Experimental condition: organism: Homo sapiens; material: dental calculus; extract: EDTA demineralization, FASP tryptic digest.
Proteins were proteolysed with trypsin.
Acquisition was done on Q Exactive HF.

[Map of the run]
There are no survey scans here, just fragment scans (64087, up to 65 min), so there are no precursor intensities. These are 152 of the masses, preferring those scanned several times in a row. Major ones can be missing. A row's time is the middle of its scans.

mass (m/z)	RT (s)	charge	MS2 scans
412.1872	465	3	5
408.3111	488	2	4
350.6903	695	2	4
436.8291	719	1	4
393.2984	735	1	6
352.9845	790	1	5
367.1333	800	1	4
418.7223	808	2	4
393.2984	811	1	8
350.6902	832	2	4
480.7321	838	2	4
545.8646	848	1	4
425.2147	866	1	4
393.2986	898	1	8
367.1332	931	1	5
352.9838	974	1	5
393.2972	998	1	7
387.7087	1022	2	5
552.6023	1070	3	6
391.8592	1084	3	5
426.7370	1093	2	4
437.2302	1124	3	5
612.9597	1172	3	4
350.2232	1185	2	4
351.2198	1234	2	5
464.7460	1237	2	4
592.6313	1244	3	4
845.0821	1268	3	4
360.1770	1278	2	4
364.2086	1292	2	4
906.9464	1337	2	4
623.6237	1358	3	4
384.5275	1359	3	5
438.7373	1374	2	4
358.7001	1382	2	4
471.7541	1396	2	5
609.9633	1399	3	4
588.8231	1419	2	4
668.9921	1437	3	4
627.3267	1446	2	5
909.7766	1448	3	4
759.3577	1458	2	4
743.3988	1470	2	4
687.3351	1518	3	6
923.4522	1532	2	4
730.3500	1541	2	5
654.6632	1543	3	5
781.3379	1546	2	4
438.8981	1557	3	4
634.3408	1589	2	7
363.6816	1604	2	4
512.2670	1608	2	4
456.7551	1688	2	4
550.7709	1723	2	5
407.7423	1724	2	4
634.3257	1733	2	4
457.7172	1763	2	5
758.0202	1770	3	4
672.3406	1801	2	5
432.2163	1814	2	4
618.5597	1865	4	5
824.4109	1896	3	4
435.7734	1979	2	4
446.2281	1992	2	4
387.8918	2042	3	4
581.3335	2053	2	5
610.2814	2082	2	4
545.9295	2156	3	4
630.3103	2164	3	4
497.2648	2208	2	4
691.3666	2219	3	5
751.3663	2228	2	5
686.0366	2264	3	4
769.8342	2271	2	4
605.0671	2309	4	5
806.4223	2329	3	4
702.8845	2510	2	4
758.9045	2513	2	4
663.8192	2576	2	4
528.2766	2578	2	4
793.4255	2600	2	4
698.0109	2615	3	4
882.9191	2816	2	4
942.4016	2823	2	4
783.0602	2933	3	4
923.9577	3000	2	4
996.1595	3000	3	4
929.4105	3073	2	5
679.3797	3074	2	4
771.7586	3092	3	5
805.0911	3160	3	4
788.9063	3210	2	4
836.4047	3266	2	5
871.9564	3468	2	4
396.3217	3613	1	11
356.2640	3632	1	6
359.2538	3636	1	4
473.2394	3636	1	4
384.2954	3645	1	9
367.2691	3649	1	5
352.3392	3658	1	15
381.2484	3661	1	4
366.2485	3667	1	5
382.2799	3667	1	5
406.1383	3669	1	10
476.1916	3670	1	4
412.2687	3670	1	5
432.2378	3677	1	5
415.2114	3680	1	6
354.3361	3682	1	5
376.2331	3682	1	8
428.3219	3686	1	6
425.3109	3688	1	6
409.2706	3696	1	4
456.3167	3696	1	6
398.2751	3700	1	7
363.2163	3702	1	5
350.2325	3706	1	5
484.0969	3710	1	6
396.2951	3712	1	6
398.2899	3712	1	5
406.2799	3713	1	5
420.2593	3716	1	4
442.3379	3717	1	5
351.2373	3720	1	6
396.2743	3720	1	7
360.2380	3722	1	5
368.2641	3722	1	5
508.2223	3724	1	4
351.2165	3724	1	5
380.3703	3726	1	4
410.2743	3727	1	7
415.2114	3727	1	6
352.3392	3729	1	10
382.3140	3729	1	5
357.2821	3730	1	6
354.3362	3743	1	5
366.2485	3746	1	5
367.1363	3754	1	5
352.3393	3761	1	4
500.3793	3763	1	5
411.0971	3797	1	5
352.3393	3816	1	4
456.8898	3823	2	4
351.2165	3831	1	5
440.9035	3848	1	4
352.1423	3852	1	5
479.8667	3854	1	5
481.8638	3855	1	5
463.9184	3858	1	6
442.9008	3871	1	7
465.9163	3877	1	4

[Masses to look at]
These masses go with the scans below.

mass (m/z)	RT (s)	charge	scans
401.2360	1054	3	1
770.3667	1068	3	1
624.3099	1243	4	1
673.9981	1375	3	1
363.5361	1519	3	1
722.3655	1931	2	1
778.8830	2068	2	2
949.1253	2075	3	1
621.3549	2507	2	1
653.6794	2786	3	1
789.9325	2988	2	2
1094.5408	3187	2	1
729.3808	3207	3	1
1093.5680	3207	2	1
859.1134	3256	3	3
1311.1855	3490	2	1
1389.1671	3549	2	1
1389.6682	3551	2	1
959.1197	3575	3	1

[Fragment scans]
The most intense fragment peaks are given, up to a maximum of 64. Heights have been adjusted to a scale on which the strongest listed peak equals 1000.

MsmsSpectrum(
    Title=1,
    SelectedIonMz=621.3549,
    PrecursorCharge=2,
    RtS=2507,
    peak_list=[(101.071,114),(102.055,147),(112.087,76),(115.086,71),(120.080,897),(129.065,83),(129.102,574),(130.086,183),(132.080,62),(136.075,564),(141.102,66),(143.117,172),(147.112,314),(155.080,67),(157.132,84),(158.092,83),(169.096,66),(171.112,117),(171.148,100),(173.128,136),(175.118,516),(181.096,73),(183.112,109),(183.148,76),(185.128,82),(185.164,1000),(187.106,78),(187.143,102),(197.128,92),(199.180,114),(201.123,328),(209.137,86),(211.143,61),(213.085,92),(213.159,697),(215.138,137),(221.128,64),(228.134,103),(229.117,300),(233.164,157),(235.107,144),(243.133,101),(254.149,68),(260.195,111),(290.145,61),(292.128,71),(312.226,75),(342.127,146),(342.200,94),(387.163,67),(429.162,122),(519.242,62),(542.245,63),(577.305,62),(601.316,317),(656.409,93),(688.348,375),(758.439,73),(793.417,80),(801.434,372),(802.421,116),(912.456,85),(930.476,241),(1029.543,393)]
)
Marked peaks: 147.112: y1 +K; 260.195: y2 +I; 601.316: y5 +PDE; 688.348: y6 +S; 801.434: y7 +I; 930.476: y8 +E; 1029.543: y9 +V; 213.159: b2 +LV; 312.226: b3 +V; 129.102: y1-H2O; 130.086: y1-NH3; 912.456: y8-H2O; 185.164: a2; 342.127: int PDE; 342.200: int VEI; 429.162: int SPDE; 102.055: imm E
Peptide candidates:
#1 LVVEISPDEIK	almost certain

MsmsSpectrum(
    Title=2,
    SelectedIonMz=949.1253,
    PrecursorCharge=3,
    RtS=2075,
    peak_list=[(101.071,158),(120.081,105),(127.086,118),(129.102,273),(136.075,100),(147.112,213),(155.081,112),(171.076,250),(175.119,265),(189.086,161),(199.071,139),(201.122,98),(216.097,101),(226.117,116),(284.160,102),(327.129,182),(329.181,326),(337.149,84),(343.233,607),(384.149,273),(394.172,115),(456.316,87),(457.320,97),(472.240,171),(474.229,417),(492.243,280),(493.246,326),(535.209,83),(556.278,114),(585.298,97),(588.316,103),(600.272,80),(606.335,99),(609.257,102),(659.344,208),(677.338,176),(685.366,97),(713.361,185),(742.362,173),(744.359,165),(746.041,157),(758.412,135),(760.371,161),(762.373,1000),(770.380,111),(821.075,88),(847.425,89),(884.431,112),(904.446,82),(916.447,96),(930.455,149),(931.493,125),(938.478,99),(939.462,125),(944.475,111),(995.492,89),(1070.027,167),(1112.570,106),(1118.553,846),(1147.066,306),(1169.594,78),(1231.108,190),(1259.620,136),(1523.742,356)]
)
Marked peaks: 175.119: y1 +R; 944.475: y9; 1112.570: y11 +AP; 1169.594: y12 +G; 585.298: y12²⁺; 226.117: b3 +APG; 101.071: imm Q
Peptide candidates:
#1 APGNDGAKGDAGAPGAPGSQGAPGLQGMPGER	about even

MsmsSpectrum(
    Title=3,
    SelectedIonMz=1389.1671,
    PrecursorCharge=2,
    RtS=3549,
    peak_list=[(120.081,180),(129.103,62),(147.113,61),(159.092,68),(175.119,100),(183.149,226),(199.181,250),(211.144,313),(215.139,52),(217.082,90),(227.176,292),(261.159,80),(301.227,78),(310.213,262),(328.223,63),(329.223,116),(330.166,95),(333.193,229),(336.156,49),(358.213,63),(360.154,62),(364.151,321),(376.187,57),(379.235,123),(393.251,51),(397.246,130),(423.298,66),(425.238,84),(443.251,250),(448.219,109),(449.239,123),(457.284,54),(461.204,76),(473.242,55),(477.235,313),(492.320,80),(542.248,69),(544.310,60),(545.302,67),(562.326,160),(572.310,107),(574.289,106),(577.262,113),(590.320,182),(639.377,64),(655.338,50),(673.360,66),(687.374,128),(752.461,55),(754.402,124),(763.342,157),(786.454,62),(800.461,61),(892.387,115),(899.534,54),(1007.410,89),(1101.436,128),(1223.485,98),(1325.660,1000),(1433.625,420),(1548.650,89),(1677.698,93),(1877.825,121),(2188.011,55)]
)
Marked peaks: 147.113: y1 +K; 333.193: y2 +W; 448.219: y3 +D; 577.262: y4 +E; 763.342: y5 +W; 892.387: y6 +E; 1007.410: y7 +D; 1223.485: y9 +SE; 1433.625: y11 +PL; 1548.650: y12 +D; 1677.698: y13 +E; 1877.825: y15 +SI; 227.176: b2 +LI; 328.223: b3 +T; 443.251: b4 +D; 590.320: b5 +F; 687.374: b6 +P; 800.461: b7 +I; 129.103: y1-H2O; 310.213: b3-H2O; 425.238: b4-H2O; 572.310: b5-H2O; 199.181: a2; 562.326: a5; 183.149: int PI-CO; 211.144: int PI; 215.139: int IT; 217.082: int TD; 330.166: int ITD; 358.213: int FPI; 360.154: int DFP; 364.151: int TDF; 397.246: int PIVS; 457.284: int FPIV; 461.204: int TDFP; 473.242: int DFPI; 477.235: int ITDF; 542.248: int PLSED; 120.081: imm F; 159.092: imm W
Peptide candidates:
#1 LITDFPIVSIEDPLSEDEWEDWK selected as M+1	almost certain

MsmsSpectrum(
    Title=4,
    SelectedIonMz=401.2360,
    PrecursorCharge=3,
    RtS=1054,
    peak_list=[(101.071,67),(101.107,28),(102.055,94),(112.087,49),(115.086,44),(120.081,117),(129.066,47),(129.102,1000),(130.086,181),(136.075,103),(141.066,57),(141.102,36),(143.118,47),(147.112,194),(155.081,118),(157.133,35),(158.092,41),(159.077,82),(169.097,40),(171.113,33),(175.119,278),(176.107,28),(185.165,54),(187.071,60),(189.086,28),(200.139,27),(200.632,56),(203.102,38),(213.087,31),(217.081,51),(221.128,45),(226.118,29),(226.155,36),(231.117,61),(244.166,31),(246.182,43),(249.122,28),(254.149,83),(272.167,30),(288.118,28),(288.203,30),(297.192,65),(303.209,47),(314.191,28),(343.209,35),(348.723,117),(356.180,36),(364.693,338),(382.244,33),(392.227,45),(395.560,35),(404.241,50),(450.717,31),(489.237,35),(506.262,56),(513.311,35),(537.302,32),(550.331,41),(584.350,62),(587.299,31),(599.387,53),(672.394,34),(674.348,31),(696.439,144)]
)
Marked peaks: 147.112: y1 +K; 246.182: y2 +V; 200.632: y4²⁺ +PG; 599.387: y6 +AK; 696.439: y7 +P; 348.723: y7²⁺; 537.302: y10²⁺ +FTE; 506.262: b4; 674.348: b6 +PA; 129.102: y1-H2O; 130.086: y1-NH3; 382.244: y4-H2O; 404.241: y8-H2O²⁺; 489.237: b4-NH3; 101.107: a1; 395.560: p-NH3³⁺; 254.149: int PGV; 297.192: int PAK; 550.331: int PAKPGV; 102.055: imm E; 120.081: imm F
Peptide candidates:
#1 KFTEPAKPGVK	almost certain

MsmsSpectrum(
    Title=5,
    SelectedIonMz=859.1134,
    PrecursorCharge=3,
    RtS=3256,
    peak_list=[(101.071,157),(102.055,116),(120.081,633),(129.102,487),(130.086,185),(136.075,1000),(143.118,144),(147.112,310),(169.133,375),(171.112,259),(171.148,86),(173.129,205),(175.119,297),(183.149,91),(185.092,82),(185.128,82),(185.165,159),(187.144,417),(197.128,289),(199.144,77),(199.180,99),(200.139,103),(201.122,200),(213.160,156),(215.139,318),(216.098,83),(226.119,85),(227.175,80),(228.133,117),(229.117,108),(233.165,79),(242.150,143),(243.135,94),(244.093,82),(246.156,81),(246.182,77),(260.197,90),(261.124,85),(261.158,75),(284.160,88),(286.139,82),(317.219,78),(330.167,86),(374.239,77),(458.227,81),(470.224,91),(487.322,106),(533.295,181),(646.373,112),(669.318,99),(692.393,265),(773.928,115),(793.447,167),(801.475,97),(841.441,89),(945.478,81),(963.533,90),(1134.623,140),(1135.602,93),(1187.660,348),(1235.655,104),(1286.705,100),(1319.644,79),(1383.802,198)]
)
Marked peaks: 147.112: y1 +K; 260.197: y2 +L; 317.219: y3 +G; 533.295: y5 +SE; 646.373: y6 +L; 793.447: y7 +F; 963.533: y9 +GL; 1134.623: y11 +GN; 1235.655: y12 +T; 215.139: b2 +TL; 330.167: b3 +N(+0.98); 458.227: b4 +Q; 129.102: y1-H2O; 130.086: y1-NH3; 197.128: b2-H2O; 187.144: a2; 669.318: int PDSQLQ; 101.071: imm Q; 102.055: imm E; 120.081: imm F
Peptide candidates:
#1 TLN(+0.98)QPDSQLQLTTGNGLFLSEGLK	highly likely

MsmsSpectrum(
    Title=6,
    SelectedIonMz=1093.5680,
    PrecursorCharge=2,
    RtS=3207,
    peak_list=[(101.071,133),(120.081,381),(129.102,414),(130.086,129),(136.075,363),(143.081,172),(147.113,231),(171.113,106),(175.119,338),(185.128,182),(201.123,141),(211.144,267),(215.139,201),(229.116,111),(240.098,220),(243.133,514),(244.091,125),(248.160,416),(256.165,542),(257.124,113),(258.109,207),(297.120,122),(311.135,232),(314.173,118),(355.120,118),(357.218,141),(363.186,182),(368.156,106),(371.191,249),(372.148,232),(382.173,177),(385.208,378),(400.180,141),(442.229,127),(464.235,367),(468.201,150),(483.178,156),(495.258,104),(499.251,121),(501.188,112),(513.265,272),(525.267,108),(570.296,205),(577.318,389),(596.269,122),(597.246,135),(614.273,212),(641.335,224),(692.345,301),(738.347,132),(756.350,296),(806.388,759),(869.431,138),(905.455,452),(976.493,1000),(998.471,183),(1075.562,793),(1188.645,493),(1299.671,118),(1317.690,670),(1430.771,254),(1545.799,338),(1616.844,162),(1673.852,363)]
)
Marked peaks: 147.113: y1 +K; 248.160: y2 +T; 363.186: y3 +D; 464.235: y4 +T; 577.318: y5 +L; 692.345: y6 +D; 806.388: y7 +N; 905.455: y8 +V; 976.493: y9 +A; 1075.562: y10 +V; 1188.645: y11 +I; 1317.690: y12 +E; 1430.771: y13 +I; 1545.799: y14 +D; 1616.844: y15 +A; 1673.852: y16 +G; 143.081: b2 +AA; 256.165: b3 +L; 385.208: b4 +E; 513.265: b5 +Q; 756.350: b8 +GAD; 869.431: b9 +I; 998.471: b10 +E; 129.102: y1-H2O; 130.086: y1-NH3; 1299.671: y12-H2O; 495.258: b5-H2O; 738.347: b8-H2O; 171.113: int VA; 185.128: int AL; 201.123: int DI-CO; 215.139: int LT; 229.116: int DI; 240.098: int EQ-H2O; 243.133: int LE; 244.091: int GAD; 257.124: int QGA; 258.109: int EQ; 314.173: int ALE; 371.191: int LEQ; 372.148: int QGAD; 400.180: int AVND; 442.229: int ALEQ; 101.071: imm Q
Peptide candidates:
#1 AALEQGADIEIVAVNDLTDTK	almost certain

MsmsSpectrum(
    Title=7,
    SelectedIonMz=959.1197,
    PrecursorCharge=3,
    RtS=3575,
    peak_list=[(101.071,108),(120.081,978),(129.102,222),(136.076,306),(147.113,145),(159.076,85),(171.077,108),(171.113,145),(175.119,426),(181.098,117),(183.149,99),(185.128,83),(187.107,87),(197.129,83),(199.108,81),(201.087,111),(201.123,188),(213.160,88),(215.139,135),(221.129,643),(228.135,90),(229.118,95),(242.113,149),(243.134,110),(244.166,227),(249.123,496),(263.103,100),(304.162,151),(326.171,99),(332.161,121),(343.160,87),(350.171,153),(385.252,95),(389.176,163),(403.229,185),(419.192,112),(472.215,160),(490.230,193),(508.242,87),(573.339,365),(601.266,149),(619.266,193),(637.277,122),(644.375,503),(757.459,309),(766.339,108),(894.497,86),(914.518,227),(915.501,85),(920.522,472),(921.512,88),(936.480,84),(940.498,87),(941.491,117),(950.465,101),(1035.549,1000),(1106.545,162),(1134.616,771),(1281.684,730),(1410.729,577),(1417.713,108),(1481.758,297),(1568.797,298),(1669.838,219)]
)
Marked peaks: 147.113: y1 +K; 244.166: y2 +P; 1106.545: y10; 1417.713: y13 +PTL; 129.102: y1-H2O; 120.081: imm F
Peptide candidates:
#1 AAEGTAM(+15.99)ELFDSAFPTLGSIDIFDDPK selected as M+1	about even

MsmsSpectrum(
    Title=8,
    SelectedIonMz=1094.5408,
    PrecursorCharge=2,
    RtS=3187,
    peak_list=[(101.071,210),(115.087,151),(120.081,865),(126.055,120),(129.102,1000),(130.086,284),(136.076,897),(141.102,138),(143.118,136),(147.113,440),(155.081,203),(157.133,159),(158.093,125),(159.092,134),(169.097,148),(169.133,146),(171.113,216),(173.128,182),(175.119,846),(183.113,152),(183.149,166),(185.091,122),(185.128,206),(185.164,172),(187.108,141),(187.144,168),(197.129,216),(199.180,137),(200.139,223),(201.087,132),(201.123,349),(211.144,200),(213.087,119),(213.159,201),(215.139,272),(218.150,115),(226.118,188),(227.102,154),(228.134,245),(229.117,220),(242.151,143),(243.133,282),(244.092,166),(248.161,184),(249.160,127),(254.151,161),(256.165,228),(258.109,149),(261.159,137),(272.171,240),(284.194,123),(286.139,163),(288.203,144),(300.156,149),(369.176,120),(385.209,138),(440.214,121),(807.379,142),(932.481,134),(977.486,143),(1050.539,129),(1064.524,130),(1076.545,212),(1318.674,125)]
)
Against scan 6, this peptide measures about 1.95 Da heavier. Shared peaks include that scan's b3, b4, y1 and y2.
Marked peaks: 147.113: y1 +K; 248.161: y2 +T; 807.379: y7; 977.486: y9 +AV; 1076.545: y10 +V; 1318.674: y12 +EI; 256.165: b3 +AAL; 385.209: b4 +E; 129.102: y1-H2O; 130.086: y1-NH3; 115.087: a2
Peptide candidates:
#1 AALEQ(+0.98)GADIEIVAVN(+0.98)DLTDTK	about even
#2 AALEQGADIEIVAVN(+0.98)DLTDTK selected as M+1	less likely
The 1 Da shift has two readings: isotope or deamidation.

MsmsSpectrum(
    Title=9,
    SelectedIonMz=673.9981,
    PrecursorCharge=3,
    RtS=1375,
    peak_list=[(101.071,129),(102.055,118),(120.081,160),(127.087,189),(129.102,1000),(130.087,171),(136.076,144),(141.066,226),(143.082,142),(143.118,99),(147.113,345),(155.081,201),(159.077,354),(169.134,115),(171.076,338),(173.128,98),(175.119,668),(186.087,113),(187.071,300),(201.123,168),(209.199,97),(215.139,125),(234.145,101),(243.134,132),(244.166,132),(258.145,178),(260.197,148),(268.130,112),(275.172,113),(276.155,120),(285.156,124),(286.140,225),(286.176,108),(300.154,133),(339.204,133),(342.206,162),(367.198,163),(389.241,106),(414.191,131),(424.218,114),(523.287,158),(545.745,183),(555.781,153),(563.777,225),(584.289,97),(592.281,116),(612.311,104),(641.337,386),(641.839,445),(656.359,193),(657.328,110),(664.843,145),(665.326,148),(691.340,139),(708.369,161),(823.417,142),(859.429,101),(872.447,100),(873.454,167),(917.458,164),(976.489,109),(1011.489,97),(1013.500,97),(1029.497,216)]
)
Marked peaks: 175.119: y1 +R; 859.429: y8; 1029.497: y10 +P(+15.99)G; 563.777: y11²⁺ +P; 917.458: y19²⁺; 187.071: b2 +GE; 657.328: y6-H2O; 1011.489: y10-H2O; 823.417: y17-H2O²⁺; 691.340: b8-H2O; 159.077: a2; 268.130: int P(+15.99)GP; 285.156: int GVQ; 367.198: int P(+15.99)GPV; 424.218: int P(+15.99)GPVG; 523.287: int P(+15.99)GPVGV; 101.071: imm Q; 102.055: imm E
Peptide candidates:
#1 GEP(+15.99)GPVGVQGPP(+15.99)GP(+15.99)AGEEGKR	less likely

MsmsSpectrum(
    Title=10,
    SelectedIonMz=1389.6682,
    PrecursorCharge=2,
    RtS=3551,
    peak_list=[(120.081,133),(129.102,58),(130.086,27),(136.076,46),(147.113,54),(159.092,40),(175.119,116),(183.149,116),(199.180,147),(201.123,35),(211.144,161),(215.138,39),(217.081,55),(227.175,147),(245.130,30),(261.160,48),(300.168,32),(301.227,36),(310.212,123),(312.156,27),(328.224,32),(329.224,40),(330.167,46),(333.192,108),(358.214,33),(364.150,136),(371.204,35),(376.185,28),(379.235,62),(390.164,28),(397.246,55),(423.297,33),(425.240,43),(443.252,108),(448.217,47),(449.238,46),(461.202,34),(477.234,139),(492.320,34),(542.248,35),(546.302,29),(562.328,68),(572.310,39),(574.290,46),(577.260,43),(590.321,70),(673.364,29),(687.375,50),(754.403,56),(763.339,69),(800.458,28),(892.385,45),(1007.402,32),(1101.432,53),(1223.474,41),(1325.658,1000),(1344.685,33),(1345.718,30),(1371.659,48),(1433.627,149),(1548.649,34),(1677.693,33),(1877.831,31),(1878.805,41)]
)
Marked peaks: 147.113: y1 +K; 333.192: y2 +W; 448.217: y3 +D; 577.260: y4 +E; 763.339: y5 +W; 892.385: y6 +E; 1007.402: y7 +D; 1223.474: y9 +SE; 1433.627: y11 +PL; 1548.649: y12 +D; 1677.693: y13 +E; 1877.831: y15 +SI; 227.175: b2 +LI; 328.224: b3 +T; 443.252: b4 +D; 590.321: b5 +F; 687.375: b6 +P; 800.458: b7 +I; 129.102: y1-H2O; 130.086: y1-NH3; 310.212: b3-H2O; 425.240: b4-H2O; 572.310: b5-H2O; 199.180: a2; 562.328: a5; 312.156: int ITD-H2O; 330.167: int ITD; 358.214: int FPI; 364.150: int TDF; 397.246: int PIVS; 461.202: int TDFP; 477.234: int ITDF; 542.248: int PLSED; 120.081: imm F; 159.092: imm W
Peptide candidates:
#1 LITDFPIVSIEDPLSEDEWEDWK selected as M+2	almost certain

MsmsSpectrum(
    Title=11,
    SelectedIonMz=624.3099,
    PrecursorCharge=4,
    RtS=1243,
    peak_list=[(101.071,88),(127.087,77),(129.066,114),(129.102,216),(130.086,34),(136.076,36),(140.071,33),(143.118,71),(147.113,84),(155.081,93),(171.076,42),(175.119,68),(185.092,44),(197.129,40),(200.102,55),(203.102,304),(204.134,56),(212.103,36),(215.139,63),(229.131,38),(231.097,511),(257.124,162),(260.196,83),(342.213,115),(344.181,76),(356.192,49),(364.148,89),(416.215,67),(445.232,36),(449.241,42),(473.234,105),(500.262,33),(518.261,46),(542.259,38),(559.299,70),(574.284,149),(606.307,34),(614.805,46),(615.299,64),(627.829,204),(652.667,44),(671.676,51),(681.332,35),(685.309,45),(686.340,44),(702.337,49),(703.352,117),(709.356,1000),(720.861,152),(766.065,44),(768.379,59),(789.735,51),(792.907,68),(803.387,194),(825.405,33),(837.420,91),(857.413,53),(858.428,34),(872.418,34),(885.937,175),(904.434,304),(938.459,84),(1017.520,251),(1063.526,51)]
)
Marked peaks: 147.113: y1 +K; 768.379: y8; 825.405: y9 +G; 681.332: y15²⁺; 155.081: b2 +GP; 129.102: y1-H2O; 130.086: y1-NH3; 904.434: y10-H2O; 720.861: y16-H2O²⁺; 127.087: a2
Peptide candidates:
#1 GPRGETGPAGRPGEVGPPGPP(+15.99)GPAGEK	less likely
#2 GPRGETGPAGRPGEVGPPGPPGP(+15.99)AGEK	less likely
The peaks do not settle the modification site.

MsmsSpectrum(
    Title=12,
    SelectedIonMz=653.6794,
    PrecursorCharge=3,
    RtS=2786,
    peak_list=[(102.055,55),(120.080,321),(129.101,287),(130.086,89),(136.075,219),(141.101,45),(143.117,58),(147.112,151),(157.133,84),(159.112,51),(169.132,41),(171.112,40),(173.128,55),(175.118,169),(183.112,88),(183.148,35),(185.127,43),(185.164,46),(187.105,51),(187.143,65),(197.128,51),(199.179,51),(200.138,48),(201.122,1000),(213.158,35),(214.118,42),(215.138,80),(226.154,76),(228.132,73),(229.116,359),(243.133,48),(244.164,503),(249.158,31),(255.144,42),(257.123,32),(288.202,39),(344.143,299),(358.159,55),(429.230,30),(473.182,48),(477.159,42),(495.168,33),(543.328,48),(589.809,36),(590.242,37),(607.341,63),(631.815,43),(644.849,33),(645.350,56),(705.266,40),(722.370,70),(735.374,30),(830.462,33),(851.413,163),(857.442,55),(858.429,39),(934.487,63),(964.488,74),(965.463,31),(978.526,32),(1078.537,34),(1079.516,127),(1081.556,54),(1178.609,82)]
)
Marked peaks: nothing assigned
Peptide candidates: unassigned

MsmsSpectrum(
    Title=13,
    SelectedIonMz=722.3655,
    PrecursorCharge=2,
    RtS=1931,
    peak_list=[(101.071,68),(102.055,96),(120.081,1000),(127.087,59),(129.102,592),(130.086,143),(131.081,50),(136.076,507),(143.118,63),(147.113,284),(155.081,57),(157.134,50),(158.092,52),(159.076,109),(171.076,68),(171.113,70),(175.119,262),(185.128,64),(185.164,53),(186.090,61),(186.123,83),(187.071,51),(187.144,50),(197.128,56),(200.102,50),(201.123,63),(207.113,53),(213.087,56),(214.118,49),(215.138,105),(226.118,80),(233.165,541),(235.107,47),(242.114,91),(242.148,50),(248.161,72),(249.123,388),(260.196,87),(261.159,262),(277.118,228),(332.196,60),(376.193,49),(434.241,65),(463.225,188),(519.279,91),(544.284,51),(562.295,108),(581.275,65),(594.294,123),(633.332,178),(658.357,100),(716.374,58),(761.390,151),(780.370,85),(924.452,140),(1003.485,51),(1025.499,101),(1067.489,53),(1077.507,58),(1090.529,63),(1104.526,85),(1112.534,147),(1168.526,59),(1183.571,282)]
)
Marked peaks: 175.119: y1 +R; 376.193: y4 +GSG; 463.225: y5 +S; 562.295: y6 +V; 633.332: y7 +A; 761.390: y8 +Q; 924.452: y9 +Y; 1025.499: y10 +T; 1112.534: y11 +S; 1183.571: y12 +A; 261.159: b2 +FI; 332.196: b3 +A; 158.092: y1-NH3; 544.284: y6-H2O; 233.165: a2; 131.081: int AS-CO; 143.118: int AV-CO; 157.134: int IA-CO; 159.076: int AS; 171.113: int AV; 185.128: int IA; 200.102: int QA; 101.071: imm Q; 120.081: imm F; 136.076: imm Y
Peptide candidates:
#1 FIASTYQAVSGSGR	almost certain

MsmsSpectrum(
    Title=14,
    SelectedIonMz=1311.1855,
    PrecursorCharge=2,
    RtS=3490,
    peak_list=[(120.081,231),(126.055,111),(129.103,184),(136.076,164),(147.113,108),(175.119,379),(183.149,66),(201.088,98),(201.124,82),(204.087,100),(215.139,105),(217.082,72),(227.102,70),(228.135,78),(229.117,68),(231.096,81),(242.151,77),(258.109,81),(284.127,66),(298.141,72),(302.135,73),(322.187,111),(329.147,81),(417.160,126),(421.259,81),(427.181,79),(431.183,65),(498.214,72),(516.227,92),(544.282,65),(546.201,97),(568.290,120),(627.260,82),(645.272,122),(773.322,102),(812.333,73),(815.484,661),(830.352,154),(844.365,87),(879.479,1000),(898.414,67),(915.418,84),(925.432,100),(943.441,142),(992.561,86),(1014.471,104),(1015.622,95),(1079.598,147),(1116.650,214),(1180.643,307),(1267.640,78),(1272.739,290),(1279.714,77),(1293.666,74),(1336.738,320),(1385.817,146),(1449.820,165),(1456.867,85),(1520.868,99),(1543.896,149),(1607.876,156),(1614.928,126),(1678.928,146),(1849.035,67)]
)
Marked peaks: nothing assigned
Peptide candidates: unassigned

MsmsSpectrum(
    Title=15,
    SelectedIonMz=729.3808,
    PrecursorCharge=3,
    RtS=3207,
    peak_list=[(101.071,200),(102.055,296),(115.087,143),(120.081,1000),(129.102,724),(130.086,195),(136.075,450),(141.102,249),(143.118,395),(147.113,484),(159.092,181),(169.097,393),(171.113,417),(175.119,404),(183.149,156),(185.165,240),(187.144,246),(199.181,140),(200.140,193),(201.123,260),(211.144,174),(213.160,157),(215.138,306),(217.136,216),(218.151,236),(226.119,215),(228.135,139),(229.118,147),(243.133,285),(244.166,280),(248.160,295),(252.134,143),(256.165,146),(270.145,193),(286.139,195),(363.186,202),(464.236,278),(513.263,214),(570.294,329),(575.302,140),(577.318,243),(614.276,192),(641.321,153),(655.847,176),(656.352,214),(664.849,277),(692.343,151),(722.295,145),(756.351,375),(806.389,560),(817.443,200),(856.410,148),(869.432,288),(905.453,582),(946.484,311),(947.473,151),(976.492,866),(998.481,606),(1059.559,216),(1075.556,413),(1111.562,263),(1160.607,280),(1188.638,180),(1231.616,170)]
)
The same neutral mass as scan 6, in a different charge state and at about the same time. Recurring here: scan 6's y4, y5, y6, y7, y8, y9, y10 and y11.
Marked peaks: 147.113: y1 +K; 248.160: y2 +T; 363.186: y3 +D; 464.236: y4 +T; 577.318: y5 +L; 692.343: y6 +D; 806.389: y7 +N; 905.453: y8 +V; 976.492: y9 +A; 1075.556: y10 +V; 1188.638: y11 +I; 256.165: b3 +AAL; 513.263: b5 +EQ; 570.294: b6 +G; 641.321: b7 +A; 756.351: b8 +D; 869.432: b9 +I; 998.481: b10 +E; 1111.562: b11 +I; 129.102: y1-H2O; 130.086: y1-NH3; 115.087: a2; 101.071: imm Q; 102.055: imm E
Peptide candidates:
#1 AALEQGADIEIVAVNDLTDTK	almost certain

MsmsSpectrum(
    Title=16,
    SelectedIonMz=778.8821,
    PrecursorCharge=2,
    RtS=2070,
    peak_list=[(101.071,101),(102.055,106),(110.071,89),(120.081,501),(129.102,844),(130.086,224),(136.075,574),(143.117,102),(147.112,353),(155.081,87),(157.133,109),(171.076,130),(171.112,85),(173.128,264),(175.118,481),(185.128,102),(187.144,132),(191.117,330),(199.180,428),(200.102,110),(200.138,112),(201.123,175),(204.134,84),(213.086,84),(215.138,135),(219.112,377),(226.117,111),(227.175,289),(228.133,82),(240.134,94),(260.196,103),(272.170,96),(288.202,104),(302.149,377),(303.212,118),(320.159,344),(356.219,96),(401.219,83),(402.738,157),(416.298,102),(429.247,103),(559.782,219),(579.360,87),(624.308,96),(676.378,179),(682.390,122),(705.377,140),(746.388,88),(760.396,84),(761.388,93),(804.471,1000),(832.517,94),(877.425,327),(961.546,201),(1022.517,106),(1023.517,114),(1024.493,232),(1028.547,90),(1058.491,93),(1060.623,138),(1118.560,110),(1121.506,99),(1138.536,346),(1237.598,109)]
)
Marked peaks: 147.112: y1 +K; 705.377: y6; 877.425: y8 +GD; 1024.493: y9 +F; 1138.536: y10 +N; 1237.598: y11 +V; 219.112: b2 +AF; 320.159: b3 +T; 129.102: y1-H2O; 130.086: y1-NH3; 1121.506: y10-NH3; 302.149: b3-H2O; 401.219: b4-H2O; 191.117: a2; 102.055: imm E; 120.081: imm F
Peptide candidates:
#1 AFTVNFGDTEEAKK	almost certain

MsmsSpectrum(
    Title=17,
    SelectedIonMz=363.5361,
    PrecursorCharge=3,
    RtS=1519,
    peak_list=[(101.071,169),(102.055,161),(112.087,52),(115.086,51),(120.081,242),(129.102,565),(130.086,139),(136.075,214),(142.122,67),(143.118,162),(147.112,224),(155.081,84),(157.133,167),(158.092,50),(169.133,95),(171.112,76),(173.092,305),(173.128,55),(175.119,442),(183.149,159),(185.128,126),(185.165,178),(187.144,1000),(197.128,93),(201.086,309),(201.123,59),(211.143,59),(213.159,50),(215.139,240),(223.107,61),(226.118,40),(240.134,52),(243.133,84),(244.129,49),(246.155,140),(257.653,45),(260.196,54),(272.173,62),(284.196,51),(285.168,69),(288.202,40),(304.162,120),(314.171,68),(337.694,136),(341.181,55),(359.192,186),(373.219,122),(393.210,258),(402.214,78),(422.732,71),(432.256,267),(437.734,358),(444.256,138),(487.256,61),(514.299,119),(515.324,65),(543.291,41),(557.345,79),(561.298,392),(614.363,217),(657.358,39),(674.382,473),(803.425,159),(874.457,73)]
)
Marked peaks: 175.119: y1 +R; 304.162: y2 +E; 432.256: y3 +K; 561.298: y4 +E; 674.382: y5 +L; 337.694: y5²⁺; 803.425: y6 +Q(+0.98); 402.214: y6²⁺; 874.457: y7 +A; 437.734: y7²⁺; 215.139: b2 +TL; 158.092: y1-NH3; 543.291: y4-H2O; 393.210: y6-H2O²⁺; 197.128: b2-H2O; 187.144: a2; 157.133: int LA-CO; 173.092: int AQ(+0.98)-CO; 185.128: int LA; 201.086: int AQ(+0.98); 243.133: int Q(+0.98)L; 314.171: int LAQ(+0.98); 102.055: imm E; 112.087: imm R-NH3
Peptide candidates:
#1 TLAQ(+0.98)LEKER	almost certain

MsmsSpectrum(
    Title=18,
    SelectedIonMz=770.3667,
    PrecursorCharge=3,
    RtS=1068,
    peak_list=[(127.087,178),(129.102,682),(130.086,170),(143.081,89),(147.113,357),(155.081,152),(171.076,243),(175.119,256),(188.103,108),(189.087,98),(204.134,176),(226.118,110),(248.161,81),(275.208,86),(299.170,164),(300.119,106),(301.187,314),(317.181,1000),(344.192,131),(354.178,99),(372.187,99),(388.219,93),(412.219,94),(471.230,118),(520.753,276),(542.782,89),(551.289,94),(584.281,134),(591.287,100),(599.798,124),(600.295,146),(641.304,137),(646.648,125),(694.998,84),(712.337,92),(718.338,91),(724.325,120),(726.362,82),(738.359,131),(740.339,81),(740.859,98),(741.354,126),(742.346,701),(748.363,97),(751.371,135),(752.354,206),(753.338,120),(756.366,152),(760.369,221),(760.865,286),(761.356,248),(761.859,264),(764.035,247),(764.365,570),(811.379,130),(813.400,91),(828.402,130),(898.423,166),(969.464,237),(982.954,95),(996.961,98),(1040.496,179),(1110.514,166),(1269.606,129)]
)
Marked peaks: 147.113: y1 +K; 204.134: y2 +G; 317.181: y3 +P(+15.99); 1040.496: y12; 520.753: y12²⁺; 969.464: y21²⁺; 372.187: b5; 1269.606: b14; 712.337: b16²⁺ +PG; 740.859: b17²⁺ +G; 996.961: b23²⁺; 129.102: y1-H2O; 130.086: y1-NH3; 299.170: y3-H2O; 354.178: b5-H2O; 344.192: a5; 764.365: p-H2O³⁺; 412.219: int P(+15.99)GP(+15.99)K; 741.354: b17²⁺ M+1
Peptide candidates:
#1 GGLGSP(+15.99)GP(+15.99)KGDKGEPGGP(+15.99)GADGVP(+15.99)GK	less likely
#2 GGLGSP(+15.99)GP(+15.99)KGDKGEP(+15.99)GGPGADGVP(+15.99)GK	less likely
The peaks do not settle the modification site.

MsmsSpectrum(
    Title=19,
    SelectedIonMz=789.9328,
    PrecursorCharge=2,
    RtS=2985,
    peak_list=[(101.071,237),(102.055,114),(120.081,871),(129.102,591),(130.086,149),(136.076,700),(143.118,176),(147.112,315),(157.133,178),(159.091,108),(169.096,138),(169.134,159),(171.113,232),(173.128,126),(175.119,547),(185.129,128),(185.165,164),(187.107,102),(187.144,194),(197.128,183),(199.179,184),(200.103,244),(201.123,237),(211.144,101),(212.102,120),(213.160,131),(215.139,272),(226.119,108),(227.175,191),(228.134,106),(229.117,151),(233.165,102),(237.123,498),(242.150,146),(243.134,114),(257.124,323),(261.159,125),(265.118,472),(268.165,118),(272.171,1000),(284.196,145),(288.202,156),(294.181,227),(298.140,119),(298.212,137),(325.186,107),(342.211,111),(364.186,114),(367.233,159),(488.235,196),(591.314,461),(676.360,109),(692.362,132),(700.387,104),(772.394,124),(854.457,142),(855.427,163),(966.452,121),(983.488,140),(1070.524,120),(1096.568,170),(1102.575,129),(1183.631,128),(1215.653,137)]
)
Marked peaks: 175.119: y1 +R; 272.171: y2 +P; 1102.575: y10; 1215.653: y11 +L; 265.118: b2 +TY; 364.186: b3 +V; 237.123: a2; 136.076: imm Y
Peptide candidates:
#1 TYVLDTSVLLSDPR	highly likely

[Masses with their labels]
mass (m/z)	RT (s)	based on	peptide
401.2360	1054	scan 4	KFTEPAKPGVK
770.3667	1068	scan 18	GGLGSP(+15.99)GP(+15.99)KGDKGEPGGP(+15.99)GADGVP(+15.99)GK (only a guess)
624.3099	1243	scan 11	GPRGETGPAGRPGEVGPPGPP(+15.99)GPAGEK (only a guess)
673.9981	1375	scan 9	GEP(+15.99)GPVGVQGPP(+15.99)GP(+15.99)AGEEGKR (only a guess)
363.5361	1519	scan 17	TLAQ(+0.98)LEKER
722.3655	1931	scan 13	FIASTYQAVSGSGR
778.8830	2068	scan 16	AFTVNFGDTEEAKK
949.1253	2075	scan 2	APGNDGAKGDAGAPGAPGSQGAPGLQGMPGER (only a guess)
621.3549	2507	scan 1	LVVEISPDEIK
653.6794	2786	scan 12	unknown
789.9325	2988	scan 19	TYVLDTSVLLSDPR
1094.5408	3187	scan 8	AALEQ(+0.98)GADIEIVAVN(+0.98)DLTDTK (uncertain)
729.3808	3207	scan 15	AALEQGADIEIVAVNDLTDTK
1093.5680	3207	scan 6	AALEQGADIEIVAVNDLTDTK
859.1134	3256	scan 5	TLN(+0.98)QPDSQLQLTTGNGLFLSEGLK
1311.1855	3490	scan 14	unknown
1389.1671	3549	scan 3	LITDFPIVSIEDPLSEDEWEDWK selected as M+1
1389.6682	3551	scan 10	LITDFPIVSIEDPLSEDEWEDWK selected as M+2
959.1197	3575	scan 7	AAEGTAM(+15.99)ELFDSAFPTLGSIDIFDDPK selected as M+1 (only a guess)